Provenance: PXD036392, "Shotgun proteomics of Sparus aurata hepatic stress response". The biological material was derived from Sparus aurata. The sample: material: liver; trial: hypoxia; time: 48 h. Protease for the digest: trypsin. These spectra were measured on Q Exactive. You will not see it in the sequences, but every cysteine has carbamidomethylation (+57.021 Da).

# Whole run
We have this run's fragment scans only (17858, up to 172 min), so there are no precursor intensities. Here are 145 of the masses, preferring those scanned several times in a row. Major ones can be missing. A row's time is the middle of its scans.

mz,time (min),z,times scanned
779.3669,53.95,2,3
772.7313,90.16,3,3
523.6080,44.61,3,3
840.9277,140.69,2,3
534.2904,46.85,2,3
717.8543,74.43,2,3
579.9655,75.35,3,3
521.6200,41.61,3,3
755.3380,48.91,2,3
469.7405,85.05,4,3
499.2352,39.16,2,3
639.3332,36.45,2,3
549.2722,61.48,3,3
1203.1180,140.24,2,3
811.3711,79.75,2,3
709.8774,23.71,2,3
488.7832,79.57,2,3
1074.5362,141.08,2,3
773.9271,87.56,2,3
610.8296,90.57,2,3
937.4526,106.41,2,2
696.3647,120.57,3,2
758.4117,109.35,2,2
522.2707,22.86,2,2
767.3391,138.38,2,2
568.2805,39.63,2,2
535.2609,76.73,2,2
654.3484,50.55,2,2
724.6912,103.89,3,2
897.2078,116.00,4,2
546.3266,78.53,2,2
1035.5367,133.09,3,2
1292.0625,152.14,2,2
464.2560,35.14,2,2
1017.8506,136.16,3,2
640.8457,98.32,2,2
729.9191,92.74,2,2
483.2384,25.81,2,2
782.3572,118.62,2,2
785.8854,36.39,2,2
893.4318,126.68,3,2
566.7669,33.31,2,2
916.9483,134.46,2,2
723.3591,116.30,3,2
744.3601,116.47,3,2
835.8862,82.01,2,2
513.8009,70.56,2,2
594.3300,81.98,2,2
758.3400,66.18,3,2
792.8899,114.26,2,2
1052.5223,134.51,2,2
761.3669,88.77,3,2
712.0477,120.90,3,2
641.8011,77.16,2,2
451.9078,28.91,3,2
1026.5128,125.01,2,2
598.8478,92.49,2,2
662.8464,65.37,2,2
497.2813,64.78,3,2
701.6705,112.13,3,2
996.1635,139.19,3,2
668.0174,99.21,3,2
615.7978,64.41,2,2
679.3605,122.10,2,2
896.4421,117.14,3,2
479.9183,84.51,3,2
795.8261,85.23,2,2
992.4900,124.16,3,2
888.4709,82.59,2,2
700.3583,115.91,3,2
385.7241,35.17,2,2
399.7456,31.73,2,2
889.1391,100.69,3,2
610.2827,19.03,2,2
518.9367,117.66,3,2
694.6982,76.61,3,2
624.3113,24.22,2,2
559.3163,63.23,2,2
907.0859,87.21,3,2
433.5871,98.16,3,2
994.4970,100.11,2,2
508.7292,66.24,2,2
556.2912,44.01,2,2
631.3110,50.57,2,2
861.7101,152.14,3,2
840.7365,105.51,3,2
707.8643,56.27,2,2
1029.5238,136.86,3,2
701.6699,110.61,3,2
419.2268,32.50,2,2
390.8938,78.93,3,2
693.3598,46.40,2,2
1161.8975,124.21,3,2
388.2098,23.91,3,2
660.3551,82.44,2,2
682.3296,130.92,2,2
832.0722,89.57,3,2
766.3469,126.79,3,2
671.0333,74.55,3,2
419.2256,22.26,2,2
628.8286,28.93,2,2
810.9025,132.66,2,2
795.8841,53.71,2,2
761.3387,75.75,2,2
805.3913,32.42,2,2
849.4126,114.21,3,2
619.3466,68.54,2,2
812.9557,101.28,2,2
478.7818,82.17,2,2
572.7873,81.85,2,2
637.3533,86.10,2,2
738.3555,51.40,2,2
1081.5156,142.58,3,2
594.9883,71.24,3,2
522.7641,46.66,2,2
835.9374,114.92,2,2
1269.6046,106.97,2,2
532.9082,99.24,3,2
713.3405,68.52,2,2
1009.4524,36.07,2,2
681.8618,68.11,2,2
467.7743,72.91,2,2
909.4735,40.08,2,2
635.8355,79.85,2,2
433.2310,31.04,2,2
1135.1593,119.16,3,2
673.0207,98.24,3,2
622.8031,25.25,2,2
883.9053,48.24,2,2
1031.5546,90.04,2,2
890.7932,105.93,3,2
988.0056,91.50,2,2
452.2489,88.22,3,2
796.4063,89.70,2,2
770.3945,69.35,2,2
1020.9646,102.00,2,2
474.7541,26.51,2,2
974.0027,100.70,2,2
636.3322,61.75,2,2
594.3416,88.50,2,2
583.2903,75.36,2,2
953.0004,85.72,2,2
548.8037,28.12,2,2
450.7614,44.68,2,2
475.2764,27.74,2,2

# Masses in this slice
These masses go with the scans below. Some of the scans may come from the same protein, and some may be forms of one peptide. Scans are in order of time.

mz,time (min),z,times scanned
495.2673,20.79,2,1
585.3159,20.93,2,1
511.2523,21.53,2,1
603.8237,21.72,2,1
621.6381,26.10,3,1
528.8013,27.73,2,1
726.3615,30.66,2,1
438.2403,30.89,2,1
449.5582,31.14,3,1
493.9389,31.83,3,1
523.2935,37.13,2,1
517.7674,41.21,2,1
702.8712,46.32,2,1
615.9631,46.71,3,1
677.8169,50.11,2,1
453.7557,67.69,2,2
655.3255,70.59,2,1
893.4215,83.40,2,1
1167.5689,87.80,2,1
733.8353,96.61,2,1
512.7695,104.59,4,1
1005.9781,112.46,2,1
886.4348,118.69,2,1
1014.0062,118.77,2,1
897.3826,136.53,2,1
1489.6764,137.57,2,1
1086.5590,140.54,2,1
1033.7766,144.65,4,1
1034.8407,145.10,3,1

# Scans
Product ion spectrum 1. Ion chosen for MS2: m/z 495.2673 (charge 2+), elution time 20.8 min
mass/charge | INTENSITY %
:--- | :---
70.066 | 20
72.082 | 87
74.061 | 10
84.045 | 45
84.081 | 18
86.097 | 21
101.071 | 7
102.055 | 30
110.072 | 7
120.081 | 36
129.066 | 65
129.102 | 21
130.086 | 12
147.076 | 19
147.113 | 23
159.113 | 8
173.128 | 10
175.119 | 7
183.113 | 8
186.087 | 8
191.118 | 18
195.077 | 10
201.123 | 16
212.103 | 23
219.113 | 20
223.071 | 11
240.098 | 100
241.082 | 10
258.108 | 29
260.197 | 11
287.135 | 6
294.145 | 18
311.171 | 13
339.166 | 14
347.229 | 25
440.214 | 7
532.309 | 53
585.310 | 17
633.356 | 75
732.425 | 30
Sequence: EQVTGQSLK, probability 99%
Protein: Carboxylesterase type B domain-containing protein (A0A671U713)
Peaks accounted for:
72.082  Imm-V
74.061  Imm-T
84.045  Imm-E-H2O
84.081  Imm-K-NH3
86.097  Imm-L/I
101.071  Imm-Q
102.055  a1
129.102  y1-H2O
130.086  y1-NH3
147.113  y1
173.128  internal VT-CO
183.113  internal VT-H2O
186.087  internal GQ
201.123  internal VT
240.098  b2-H2O
241.082  b2-NH3
258.108  b2
260.197  y2
287.135  internal TGQ
339.166  b3-H2O
347.229  y3
440.214  b4-H2O
532.309  y5
633.356  y6
732.425  y7

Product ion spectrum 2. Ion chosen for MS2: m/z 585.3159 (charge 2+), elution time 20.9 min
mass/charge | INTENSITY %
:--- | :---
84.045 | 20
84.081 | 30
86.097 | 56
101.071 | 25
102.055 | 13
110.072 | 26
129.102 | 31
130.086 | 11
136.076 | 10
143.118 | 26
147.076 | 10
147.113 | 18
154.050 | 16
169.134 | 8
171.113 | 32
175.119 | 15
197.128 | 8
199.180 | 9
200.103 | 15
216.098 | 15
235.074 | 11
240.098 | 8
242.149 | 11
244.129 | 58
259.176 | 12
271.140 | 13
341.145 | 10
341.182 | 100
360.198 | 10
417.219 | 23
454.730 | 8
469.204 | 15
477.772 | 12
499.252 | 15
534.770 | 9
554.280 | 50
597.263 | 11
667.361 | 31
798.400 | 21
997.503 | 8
Sequence: VAAQMLHGGGAR at M+2, probability 90%
Protein: Carnitine O-acetyltransferase (CRAT, A0A671UIP2)
Peaks accounted for:
84.045  Imm-Q-NH3
86.097  Imm-L/I
101.071  Imm-Q
110.072  Imm-H
143.118  a2
171.113  b2
175.119  y1
200.103  internal AQ
242.149  b3
271.140  internal AAQ
360.198  y4
417.219  y5
499.252  y10(2+)
534.770  y11(2+)
554.280  y6
667.361  y7
798.400  y8
997.503  y10

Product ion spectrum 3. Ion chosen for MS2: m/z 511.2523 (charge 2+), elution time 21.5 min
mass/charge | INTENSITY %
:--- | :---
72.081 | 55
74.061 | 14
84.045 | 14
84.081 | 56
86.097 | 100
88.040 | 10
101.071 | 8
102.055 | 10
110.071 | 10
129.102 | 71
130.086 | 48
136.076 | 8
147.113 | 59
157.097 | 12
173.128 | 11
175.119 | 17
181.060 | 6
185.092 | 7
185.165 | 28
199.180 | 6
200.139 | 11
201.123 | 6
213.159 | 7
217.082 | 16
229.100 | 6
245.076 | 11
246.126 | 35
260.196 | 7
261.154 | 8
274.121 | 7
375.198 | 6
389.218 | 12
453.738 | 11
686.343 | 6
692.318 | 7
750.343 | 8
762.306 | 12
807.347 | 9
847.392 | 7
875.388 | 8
Sequence: DEMRETLK, probability 95%
Protein: Alanine--tRNA ligase (AARS, A0A671VHR4)
Peaks accounted for:
74.061  Imm-T
84.045  Imm-E-H2O
84.081  Imm-K-NH3
86.097  Imm-L/I
88.040  a1
102.055  Imm-E
129.102  y1-H2O
130.086  y1-NH3
147.113  y1
217.082  a2
245.076  b2
260.196  y2
389.218  y6(2+)
453.738  y7(2+)
762.306  b6
847.392  a7
875.388  b7

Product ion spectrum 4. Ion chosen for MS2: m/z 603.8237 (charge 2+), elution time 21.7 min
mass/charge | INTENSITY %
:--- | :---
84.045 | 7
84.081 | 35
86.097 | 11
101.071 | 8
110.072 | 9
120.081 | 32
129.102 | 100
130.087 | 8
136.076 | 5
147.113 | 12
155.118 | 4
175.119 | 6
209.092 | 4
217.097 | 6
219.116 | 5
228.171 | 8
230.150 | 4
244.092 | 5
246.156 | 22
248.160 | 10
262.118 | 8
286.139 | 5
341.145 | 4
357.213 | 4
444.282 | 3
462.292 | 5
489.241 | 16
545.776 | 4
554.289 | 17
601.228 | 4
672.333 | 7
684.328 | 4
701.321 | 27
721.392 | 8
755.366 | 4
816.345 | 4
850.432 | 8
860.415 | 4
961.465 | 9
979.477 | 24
Sequence: VKEEMQTLTK, probability 99%
Protein: Dihydropyrimidinase (DPYS, A0A671VFD2)
Peaks accounted for:
84.045  Imm-E-H2O
84.081  Imm-K-NH3
86.097  Imm-L/I
101.071  Imm-Q
129.102  y1-H2O
130.087  y1-NH3
147.113  y1
228.171  b2
230.150  y2-H2O
248.160  y2
357.213  b3
444.282  y4-H2O
462.292  y4
545.776  y9-NH3(2+)
554.289  y9(2+)
721.392  y6
850.432  y7
961.465  y8-H2O
979.477  y8

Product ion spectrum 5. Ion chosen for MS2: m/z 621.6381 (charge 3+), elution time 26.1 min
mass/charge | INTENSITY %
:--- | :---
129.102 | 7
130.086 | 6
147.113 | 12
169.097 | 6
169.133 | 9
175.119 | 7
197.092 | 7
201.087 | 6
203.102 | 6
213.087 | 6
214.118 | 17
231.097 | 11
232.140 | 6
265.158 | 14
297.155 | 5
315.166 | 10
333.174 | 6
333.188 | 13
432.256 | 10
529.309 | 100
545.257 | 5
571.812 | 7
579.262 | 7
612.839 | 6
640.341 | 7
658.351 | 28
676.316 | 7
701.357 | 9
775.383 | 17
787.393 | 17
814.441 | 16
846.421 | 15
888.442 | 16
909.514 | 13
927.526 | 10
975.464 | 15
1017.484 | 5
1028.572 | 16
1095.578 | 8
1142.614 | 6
Sequence: VNGNHGPVAETEEPVTGR, probability 99%
Protein: Phenylalanine-4-hydroxylase (PAH, A0A671WT04)
Peaks accounted for:
175.119  y1
197.092  b2-NH3
201.087  internal AE
203.102  internal ET-CO
213.087  internal ET-H2O
214.118  b2
231.097  internal ET
232.140  y2
265.158  y5(2+)
333.188  y3
432.256  y4
529.309  y5
579.262  b6
640.341  y6-H2O
658.351  y6
676.316  b7
775.383  b8
787.393  y7
846.421  b9
888.442  y8
975.464  b10
1017.484  y9
Probably mixed in: VNTLIRPDGEK/2 at m/z 621.35, with y1 147.113, b3 315.166, y3 333.174, y5 545.257, y6 701.357, y7 814.441, b8 909.514, y8 927.526, y9 1028.572, b10 1095.578, y10 1142.614

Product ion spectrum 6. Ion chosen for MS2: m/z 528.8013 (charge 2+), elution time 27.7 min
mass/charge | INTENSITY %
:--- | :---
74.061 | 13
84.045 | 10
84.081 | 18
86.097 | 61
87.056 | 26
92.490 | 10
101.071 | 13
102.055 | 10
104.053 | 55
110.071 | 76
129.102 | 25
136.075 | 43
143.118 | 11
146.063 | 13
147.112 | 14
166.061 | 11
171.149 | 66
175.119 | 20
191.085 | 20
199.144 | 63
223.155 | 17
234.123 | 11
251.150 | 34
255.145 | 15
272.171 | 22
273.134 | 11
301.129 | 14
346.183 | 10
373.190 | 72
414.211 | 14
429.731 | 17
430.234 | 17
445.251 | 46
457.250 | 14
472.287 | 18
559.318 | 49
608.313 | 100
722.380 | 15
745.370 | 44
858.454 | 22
Sequence: VVLHYVNGR, probability 99%
Protein: Glutathione S-transferase (LOC115596412, A0A671YM61)
Peaks accounted for:
86.097  Imm-L/I
87.056  Imm-N
110.071  Imm-H
136.075  Imm-Y
171.149  a2
175.119  y1
199.144  b2
223.155  internal LH-CO
251.150  internal LH
273.134  internal HY-CO
301.129  internal HY
346.183  y3
373.190  y6(2+)
414.211  internal LHY
429.731  y7(2+)
430.234  y7(2+) isotope
445.251  y4
608.313  y5
745.370  y6
858.454  y7

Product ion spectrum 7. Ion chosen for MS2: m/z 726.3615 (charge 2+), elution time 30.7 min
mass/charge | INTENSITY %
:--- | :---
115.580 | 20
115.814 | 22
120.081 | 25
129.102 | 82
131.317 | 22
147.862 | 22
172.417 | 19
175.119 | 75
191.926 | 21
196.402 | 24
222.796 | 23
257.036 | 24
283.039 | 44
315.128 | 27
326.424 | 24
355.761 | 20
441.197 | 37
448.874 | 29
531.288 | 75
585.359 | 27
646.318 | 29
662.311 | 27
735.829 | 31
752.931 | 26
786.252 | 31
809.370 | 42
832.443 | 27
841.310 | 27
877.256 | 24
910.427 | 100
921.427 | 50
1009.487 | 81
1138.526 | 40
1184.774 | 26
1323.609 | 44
Sequence: KGQEVTYDLQDR, probability 99%
Protein: Serine hydroxymethyltransferase (SHMT2, A0A671VP96)
Peaks accounted for:
175.119  y1
315.128  internal GQE
531.288  y4
646.318  y5
662.311  y11(2+)
809.370  y6
910.427  y7
921.427  b8
1009.487  y8
1138.526  y9
1323.609  y11

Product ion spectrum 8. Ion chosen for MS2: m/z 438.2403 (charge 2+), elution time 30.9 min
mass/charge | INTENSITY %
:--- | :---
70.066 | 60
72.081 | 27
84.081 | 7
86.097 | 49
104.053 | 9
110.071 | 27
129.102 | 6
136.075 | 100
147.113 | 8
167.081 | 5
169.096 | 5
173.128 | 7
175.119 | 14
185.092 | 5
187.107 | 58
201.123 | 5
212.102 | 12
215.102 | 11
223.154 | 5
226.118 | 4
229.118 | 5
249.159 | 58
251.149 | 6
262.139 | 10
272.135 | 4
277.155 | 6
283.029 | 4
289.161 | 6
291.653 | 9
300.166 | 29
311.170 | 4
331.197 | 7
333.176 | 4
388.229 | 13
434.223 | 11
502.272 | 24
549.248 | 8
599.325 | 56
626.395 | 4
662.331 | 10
Sequence: YLPNVNR, probability 98%
Protein: Fibrinogen gamma chain (FGG, A0A671YIN0)
Peaks accounted for:
70.066  Imm-P
72.081  Imm-V
86.097  Imm-L/I
136.075  Imm-Y
175.119  y1
212.102  internal PN
249.159  a2
272.135  y2-NH3
277.155  b2
289.161  y2
291.653  y5-NH3(2+)
300.166  y5(2+)
311.170  internal PNV
388.229  y3
502.272  y4
599.325  y5

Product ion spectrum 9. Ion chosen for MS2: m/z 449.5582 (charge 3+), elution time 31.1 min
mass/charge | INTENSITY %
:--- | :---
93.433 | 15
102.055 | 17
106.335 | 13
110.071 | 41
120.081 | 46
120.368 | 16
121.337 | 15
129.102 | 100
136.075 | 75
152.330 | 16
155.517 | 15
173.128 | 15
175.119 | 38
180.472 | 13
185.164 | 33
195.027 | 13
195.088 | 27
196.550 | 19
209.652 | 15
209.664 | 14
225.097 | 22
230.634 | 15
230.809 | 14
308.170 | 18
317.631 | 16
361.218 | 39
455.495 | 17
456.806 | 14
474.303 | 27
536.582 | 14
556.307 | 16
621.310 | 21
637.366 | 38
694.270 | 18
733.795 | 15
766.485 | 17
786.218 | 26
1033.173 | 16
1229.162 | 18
Sequence: unidentified

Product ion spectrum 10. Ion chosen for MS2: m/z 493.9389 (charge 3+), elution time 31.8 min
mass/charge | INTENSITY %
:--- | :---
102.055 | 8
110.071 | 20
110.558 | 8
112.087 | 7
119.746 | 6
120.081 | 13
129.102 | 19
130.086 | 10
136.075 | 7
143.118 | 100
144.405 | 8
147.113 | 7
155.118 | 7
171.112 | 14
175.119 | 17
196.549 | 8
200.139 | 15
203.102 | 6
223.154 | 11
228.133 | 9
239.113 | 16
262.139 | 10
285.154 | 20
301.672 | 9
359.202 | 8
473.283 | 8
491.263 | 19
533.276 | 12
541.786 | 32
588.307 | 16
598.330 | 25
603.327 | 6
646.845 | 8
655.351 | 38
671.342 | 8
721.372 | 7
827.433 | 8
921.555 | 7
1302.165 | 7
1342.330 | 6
Sequence: GINLTHIESRPSR, probability 99%
Protein: Phenylalanine-4-hydroxylase (PAH, A0A671WT04)
Peaks accounted for:
102.055  Imm-E
110.071  Imm-H
112.087  Imm-R-NH3
143.118  a2
171.112  b2
175.119  y1
200.139  internal IN-CO
228.133  internal IN
239.113  internal TH
285.154  b3
301.672  y5(2+)
359.202  y3
491.263  y8(2+)
533.276  y9-NH3(2+)
541.786  y9(2+)
598.330  y10(2+)
655.351  y11(2+)
827.433  y7-NH3

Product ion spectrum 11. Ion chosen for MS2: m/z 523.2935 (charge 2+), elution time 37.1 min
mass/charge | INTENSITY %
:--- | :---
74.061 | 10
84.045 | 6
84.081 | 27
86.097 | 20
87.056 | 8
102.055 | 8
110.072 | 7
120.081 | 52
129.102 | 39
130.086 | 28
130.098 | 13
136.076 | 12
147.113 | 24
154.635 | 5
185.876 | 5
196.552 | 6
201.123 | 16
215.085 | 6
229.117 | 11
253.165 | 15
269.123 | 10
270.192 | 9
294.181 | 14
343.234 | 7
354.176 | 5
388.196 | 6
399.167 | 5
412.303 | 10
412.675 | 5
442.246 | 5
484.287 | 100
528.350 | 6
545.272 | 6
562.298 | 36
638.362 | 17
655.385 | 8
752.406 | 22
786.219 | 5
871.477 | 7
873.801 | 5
Sequence: LRVDPGNFK, probability 99%
Protein: Alpha-1 globin (LOC115576217, Q19LH3)
Peaks accounted for:
84.081  Imm-K-NH3
86.097  Imm-L/I
87.056  Imm-N
120.081  Imm-F
129.102  y1-H2O
130.086  y1-NH3
147.113  y1
253.165  b2-NH3
269.123  internal PGN
270.192  b2
294.181  y2
484.287  b4
545.272  y5-NH3
562.298  y5
638.362  b6
752.406  b7

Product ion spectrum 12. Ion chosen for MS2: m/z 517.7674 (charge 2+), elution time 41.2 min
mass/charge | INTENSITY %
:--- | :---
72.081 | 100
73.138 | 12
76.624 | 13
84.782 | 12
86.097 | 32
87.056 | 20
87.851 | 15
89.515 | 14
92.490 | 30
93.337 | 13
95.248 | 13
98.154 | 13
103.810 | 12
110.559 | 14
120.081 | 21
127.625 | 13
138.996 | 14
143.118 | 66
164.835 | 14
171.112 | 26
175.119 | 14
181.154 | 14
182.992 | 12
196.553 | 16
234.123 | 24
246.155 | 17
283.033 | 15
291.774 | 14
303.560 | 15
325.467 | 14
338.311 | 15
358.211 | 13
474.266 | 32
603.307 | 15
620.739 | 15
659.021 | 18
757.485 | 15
Sequence: VANFEVEAR, probability 99%
Protein: Copine-3 (CPNE3, A0A671Z1F3)
Peaks accounted for:
72.081  Imm-V
87.056  Imm-N
120.081  Imm-F
143.118  a2
171.112  b2
175.119  y1
246.155  y2
474.266  y4
603.307  y5

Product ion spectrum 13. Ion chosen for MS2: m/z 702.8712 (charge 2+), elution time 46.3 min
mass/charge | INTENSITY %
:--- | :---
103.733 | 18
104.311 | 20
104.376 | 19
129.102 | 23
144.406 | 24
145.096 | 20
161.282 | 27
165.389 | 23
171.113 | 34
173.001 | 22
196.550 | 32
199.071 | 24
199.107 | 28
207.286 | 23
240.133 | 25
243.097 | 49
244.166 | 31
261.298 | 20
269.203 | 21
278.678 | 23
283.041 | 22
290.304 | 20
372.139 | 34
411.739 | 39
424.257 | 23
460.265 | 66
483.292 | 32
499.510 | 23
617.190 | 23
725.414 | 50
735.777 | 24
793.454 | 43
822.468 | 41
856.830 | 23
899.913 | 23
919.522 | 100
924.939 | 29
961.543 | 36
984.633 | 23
Sequence: ESAPTPPPPSSLPK, probability 80%
Peaks accounted for:
129.102  y1-H2O
199.071  b2-H2O
244.166  y2
411.739  y8(2+)
460.265  y9(2+)
725.414  y7
822.468  y8
919.522  y9

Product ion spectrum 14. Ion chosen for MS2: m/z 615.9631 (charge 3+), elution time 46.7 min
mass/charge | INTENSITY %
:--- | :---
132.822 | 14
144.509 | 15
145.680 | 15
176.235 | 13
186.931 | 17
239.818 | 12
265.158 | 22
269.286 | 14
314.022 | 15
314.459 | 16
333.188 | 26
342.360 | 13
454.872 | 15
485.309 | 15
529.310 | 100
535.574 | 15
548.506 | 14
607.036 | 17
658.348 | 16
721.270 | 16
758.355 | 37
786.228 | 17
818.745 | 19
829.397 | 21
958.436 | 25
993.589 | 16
Sequence: VN(-nh3)GNHGPVAETEEPVTGR, probability 20% or VNGN(-nh3)HGPVAETEEPVTGR, probability 20%
Protein: Phenylalanine-4-hydroxylase (PAH, A0A671WT04), if the peptide is right
Fragments explained for the leading candidate:
265.158  y5(2+)
333.188  y3
529.310  y5
658.348  y6
758.355  b8
829.397  b9
958.436  b10

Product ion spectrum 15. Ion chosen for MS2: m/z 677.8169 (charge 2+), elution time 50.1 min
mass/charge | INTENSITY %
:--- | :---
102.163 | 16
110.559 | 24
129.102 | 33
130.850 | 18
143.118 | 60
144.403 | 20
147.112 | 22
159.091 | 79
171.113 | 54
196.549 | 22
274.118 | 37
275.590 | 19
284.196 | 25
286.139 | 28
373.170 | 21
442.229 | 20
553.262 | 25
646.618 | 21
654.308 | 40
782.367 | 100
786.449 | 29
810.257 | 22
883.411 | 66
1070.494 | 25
Sequence: VADWTGATYQDK, probability 99%
Protein: Eukaryotic translation initiation factor 3 subunit D (EIF3D, A0A671Z0K2)
Peaks accounted for:
129.102  y1-H2O
143.118  a2
147.112  y1
159.091  Imm-W
171.113  b2
286.139  b3
373.170  y3-NH3
553.262  y4
654.308  y5
782.367  y7
883.411  y8

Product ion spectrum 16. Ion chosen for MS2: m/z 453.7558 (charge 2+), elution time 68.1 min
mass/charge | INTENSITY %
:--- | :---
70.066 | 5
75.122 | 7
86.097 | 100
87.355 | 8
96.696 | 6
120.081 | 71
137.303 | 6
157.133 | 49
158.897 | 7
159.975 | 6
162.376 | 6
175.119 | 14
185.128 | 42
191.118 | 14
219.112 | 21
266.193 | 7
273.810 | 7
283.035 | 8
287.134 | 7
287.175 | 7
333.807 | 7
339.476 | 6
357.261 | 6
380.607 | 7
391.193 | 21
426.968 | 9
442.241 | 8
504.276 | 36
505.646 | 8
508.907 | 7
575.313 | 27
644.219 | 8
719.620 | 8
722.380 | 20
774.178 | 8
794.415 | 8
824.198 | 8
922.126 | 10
Sequence: LAFALSER, probability 99%
Protein: Alpha-1 globin (LOC115576217, Q19LH3)
Peaks accounted for:
86.097  Imm-L/I
120.081  Imm-F
157.133  a2
175.119  y1
185.128  b2
191.118  internal AF-CO
219.112  internal AF
287.134  y2-NH3
391.193  y3
504.276  y4
575.313  y5
722.380  y6

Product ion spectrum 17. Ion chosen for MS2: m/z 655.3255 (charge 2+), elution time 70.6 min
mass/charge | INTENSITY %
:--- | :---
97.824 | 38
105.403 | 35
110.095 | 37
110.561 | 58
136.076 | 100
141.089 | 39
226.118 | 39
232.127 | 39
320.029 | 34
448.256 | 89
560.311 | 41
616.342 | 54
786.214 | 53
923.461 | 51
Sequence: ADLSYGSPAPFGK, probability 90%
Protein: Trifunctional purine biosynthetic protein adenosine-3 (GART, A0A671XRT1)
Peaks accounted for:
136.076  Imm-Y
448.256  y4
616.342  y6
923.461  y9

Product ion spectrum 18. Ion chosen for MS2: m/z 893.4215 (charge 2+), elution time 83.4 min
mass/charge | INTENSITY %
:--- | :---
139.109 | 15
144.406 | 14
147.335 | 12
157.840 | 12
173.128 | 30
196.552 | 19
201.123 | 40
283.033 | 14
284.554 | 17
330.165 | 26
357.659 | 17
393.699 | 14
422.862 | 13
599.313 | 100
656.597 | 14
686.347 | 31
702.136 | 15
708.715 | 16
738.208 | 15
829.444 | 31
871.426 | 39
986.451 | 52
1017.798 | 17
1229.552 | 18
Sequence: SLELNGWDGQSPPTER, probability 90%
Protein: Dihydropyrimidine dehydrogenase [NADP(+)] (DPYD, A0A671UTQ1)
Peaks accounted for:
173.128  a2
201.123  b2
330.165  b3
599.313  y5
686.347  y6
871.426  y8
986.451  y9
1229.552  y11

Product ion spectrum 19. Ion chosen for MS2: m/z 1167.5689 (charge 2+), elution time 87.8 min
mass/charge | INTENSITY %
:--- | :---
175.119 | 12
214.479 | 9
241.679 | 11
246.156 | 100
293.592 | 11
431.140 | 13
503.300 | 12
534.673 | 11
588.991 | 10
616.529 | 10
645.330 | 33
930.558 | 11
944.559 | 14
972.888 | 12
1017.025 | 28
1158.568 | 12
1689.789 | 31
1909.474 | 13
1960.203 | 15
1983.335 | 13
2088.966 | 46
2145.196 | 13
Sequence: (ac)-SGDELNPAAVPRPVEDVQGDAR, probability 60%
Protein: Platelet-activating factor acetylhydrolase IB subunit alpha2 (PAFAH1B2, A0A671X4V7), if the peptide is right
Peaks accounted for:
175.119  y1
246.156  y2
431.140  b4
645.330  y6
1017.025  y19(2+)
1158.568  p-H2O(2+)
1689.789  b16
2088.966  b20

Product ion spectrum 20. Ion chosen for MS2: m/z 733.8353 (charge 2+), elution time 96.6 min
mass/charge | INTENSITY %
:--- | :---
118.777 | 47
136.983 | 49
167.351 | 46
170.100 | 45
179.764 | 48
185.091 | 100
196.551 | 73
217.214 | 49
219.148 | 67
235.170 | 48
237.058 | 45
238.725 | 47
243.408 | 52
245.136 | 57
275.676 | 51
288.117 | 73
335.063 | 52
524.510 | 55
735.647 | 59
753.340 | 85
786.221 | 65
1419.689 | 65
Sequence: unidentified

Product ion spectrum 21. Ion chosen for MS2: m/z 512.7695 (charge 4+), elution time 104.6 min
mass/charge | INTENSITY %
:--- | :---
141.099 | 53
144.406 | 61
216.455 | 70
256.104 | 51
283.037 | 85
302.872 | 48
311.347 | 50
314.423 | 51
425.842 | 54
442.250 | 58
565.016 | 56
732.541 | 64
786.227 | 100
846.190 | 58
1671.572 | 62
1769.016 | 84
Sequence: DGAALGLTLAFVWNRNSDK, probability 60%
Protein: Aspartate dehydrogenase domain-containing protein (aspdh, A0A671VRU8), if the peptide is right
Peaks accounted for: none made

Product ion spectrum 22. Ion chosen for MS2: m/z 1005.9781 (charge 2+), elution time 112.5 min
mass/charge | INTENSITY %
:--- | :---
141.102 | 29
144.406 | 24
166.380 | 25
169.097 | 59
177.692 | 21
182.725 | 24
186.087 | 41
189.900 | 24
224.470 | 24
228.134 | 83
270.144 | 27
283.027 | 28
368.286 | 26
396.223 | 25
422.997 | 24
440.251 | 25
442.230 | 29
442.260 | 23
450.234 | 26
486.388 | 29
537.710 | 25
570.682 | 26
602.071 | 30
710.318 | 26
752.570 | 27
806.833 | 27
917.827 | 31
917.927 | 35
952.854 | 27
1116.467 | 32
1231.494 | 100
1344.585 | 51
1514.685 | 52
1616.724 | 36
Sequence: LNPATGLIDYDQMEMTAK, probability 90%
Protein: a variant or close relative of Serine hydroxymethyltransferase (SHMT2, A0A671VP96)
Peaks accounted for:
228.134  b2
270.144  internal PAT
396.223  b4
440.251  internal PATGL
450.234  y4
710.318  y6
1116.467  y9
1231.494  y10
1344.585  y11
1514.685  y13

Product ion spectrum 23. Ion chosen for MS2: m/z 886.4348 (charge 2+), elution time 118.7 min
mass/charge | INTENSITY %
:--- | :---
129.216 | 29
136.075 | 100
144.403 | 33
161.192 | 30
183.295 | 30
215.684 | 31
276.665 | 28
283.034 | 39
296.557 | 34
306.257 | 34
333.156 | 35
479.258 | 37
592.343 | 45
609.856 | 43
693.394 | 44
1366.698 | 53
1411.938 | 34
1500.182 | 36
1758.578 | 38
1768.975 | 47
Sequence: GGAYGPFNTDVTLAFNK, probability 90%
Protein: Complement C1q-like protein 4 (LOC115590163, A0A671VUP3)
Peaks accounted for:
136.075  Imm-Y
333.156  internal AFN
479.258  y4
592.343  y5
693.394  y6
1366.698  y12

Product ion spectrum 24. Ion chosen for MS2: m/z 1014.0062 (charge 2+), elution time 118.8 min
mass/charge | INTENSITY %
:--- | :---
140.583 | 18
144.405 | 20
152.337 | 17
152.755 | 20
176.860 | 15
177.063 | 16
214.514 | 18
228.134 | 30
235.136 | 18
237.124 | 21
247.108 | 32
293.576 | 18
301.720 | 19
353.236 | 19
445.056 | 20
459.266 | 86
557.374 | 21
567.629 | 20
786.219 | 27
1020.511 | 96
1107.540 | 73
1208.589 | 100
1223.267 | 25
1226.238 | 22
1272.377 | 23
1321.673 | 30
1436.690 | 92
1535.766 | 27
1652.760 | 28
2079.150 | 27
Sequence: YTLNVDITSPTFTDGNLR, probability 90%
Protein: Vitellogenin domain-containing protein (apobb.1, A0A671W882)
Peaks accounted for:
228.134  internal LN
237.124  a2
247.108  b2-H2O
459.266  y4
1020.511  y9
1107.540  y10
1208.589  y11
1321.673  y12
1436.690  y13
1535.766  y14

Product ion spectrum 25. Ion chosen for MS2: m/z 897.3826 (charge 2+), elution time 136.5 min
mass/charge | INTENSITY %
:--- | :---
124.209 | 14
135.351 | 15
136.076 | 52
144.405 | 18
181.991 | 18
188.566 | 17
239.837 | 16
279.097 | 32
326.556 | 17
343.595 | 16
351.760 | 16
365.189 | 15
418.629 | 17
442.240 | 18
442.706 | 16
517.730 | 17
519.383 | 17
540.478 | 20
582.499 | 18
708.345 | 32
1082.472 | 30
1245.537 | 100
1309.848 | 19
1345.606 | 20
Sequence: YDGNVYENMFEWAR, probability 90%
Protein: Acyl-coenzyme A oxidase (ACOX1, A0A671YGZ3)
Peaks accounted for:
136.076  Imm-Y
279.097  b2
708.345  y5
1082.472  y8
1245.537  y9

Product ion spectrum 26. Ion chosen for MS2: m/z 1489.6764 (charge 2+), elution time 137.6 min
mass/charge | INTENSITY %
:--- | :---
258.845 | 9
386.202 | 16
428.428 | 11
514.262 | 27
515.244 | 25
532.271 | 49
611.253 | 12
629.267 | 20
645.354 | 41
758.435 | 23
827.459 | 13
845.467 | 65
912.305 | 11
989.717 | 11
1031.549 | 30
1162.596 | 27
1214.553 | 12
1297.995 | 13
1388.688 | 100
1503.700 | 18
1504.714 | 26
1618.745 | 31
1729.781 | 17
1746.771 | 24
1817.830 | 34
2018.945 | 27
Sequence: SSAGGWTGQESLAQDDPEMWSLLQQEK, probability 90%
Protein: Serine hydroxymethyltransferase (SHMT2, A0A671VP96)
Peaks accounted for:
386.202  y3-H2O
514.262  y4-H2O
515.244  y4-NH3
532.271  y4
629.267  b7-H2O
645.354  y5
758.435  y6
827.459  y7-H2O
845.467  y7
1031.549  y8
1162.596  y9
1214.553  b13-H2O
1388.688  y11
1503.700  y12
1504.714  y12 isotope
1618.745  y13
1729.781  y14-NH3
1746.771  y14
1817.830  y15

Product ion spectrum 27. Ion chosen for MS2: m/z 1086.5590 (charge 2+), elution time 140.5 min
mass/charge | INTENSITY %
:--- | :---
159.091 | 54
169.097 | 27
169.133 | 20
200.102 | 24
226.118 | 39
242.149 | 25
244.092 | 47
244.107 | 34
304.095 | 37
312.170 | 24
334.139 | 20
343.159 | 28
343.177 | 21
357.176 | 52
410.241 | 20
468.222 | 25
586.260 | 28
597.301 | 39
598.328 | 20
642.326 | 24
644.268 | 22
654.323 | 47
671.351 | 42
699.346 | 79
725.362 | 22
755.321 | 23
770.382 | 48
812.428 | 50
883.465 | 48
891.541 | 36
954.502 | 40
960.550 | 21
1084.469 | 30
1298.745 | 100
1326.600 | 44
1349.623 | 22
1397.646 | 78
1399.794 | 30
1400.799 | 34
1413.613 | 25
Sequence: unknown

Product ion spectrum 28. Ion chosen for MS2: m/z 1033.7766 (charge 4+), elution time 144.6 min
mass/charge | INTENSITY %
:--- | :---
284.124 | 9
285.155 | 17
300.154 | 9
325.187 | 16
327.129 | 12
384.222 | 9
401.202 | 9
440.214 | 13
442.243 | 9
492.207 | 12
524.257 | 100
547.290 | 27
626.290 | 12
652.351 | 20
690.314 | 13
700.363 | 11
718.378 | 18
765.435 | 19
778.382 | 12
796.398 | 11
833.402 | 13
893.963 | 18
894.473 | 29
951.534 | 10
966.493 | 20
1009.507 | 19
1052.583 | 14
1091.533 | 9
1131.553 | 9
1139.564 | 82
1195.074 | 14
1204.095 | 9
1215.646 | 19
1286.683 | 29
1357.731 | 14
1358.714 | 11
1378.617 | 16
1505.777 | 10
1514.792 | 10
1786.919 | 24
Sequence: ALDTFGLDPNLWGINVQPYSGSPANFAAYTSVLKPHDR, probability 90%
Protein: Serine hydroxymethyltransferase (SHMT2, A0A671VP96)
Peaks accounted for:
285.155  internal GIN
300.154  b3
325.187  internal PNL
327.129  internal DPN
384.222  internal GINV
401.202  b4
440.214  internal LDPN
492.207  internal PYSGS
524.257  y4
652.351  y5
700.363  b7-H2O
718.378  b7
765.435  y6
833.402  b8
893.963  y16(2+)
951.534  y8
1009.507  y19(2+)
1052.583  y9
1139.564  y21(2+)
1195.074  y22-NH3(2+)
1215.646  y10
1286.683  y11
1357.731  y12
1786.919  y16

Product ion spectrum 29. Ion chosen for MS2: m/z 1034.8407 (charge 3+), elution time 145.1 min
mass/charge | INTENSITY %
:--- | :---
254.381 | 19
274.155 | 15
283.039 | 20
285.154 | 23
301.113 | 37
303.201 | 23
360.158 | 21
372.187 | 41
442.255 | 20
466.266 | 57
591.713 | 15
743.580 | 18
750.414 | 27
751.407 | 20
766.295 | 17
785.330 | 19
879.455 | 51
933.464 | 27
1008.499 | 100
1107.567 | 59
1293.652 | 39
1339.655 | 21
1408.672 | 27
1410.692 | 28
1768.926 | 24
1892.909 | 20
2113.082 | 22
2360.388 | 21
Sequence: GENVATTEVADHLLMLDWVEEANVYGVK, probability 90%
Protein: long-chain-fatty-acid--CoA ligase (LOC115579707, A0A671XXF9)
Peaks accounted for:
285.154  internal NVA
301.113  b3
303.201  y3
360.158  internal MLD
466.266  y4
750.414  y7
785.330  b8-NH3
879.455  y8
1008.499  y9
1107.567  y10
1293.652  y11
1408.672  y12

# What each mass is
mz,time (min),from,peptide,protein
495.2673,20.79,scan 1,EQVTGQSLK,Carboxylesterase type B domain-containing protein (A0A671U713)
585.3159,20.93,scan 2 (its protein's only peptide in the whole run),VAAQMLHGGGAR at M+2,CRAT (rests on one peptide)
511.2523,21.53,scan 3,DEMRETLK,AARS
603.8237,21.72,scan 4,VKEEMQTLTK,DPYS
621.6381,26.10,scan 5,VNGNHGPVAETEEPVTGR,PAH
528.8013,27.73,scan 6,VVLHYVNGR,Glutathione S-transferase (A0A671YM61)
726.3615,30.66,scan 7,KGQEVTYDLQDR,SHMT2
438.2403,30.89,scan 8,YLPNVNR,FGG
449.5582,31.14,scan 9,unknown,-
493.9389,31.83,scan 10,GINLTHIESRPSR,PAH
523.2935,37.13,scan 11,LRVDPGNFK,Alpha-1 globin (Q19LH3)
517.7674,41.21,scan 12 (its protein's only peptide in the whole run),VANFEVEAR,CPNE3 (rests on one peptide)
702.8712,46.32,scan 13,ESAPTPPPPSSLPK (uncertain),-
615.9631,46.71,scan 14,VN(-nh3)GNHGPVAETEEPVTGR (only a guess),"PAH, if the peptide is right"
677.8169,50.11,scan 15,VADWTGATYQDK,EIF3D
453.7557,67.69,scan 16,LAFALSER,Alpha-1 globin (Q19LH3)
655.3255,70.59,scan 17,ADLSYGSPAPFGK,GART
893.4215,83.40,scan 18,SLELNGWDGQSPPTER,DPYD
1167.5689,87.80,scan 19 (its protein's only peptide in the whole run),(ac)-SGDELNPAAVPRPVEDVQGDAR (uncertain),"PAFAH1B2, if the peptide is right (rests on one peptide)"
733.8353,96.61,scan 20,unknown,-
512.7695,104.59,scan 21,DGAALGLTLAFVWNRNSDK (uncertain),"aspdh, if the peptide is right"
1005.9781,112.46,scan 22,LNPATGLIDYDQMEMTAK,a variant or close relative of SHMT2
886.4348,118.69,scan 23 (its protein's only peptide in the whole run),GGAYGPFNTDVTLAFNK,Complement C1q-like protein 4 (A0A671VUP3) (rests on one peptide)
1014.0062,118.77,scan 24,YTLNVDITSPTFTDGNLR,apobb.1
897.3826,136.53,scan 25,YDGNVYENMFEWAR,ACOX1
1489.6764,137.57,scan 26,SSAGGWTGQESLAQDDPEMWSLLQQEK,SHMT2
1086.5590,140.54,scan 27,unknown,-
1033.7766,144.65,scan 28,ALDTFGLDPNLWGINVQPYSGSPANFAAYTSVLKPHDR,SHMT2
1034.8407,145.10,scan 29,GENVATTEVADHLLMLDWVEEANVYGVK,long-chain-fatty-acid--CoA ligase (A0A671XXF9)

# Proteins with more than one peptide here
- Scans 5 and 10: 2 peptides of Phenylalanine-4-hydroxylase (PAH, A0A671WT04). These scans cover residues 8-25 and 68-80 of its 467 residues. Scan 14 may belong here too.
- Scans 7, 22, 26 and 28: 4 peptides of Serine hydroxymethyltransferase (SHMT2, A0A671VP96) or of its close relatives.
- Scans 11 and 16: 2 peptides of Alpha-1 globin (LOC115576217, Q19LH3). These scans cover residues 94-102 and 135-142 of its 144 residues.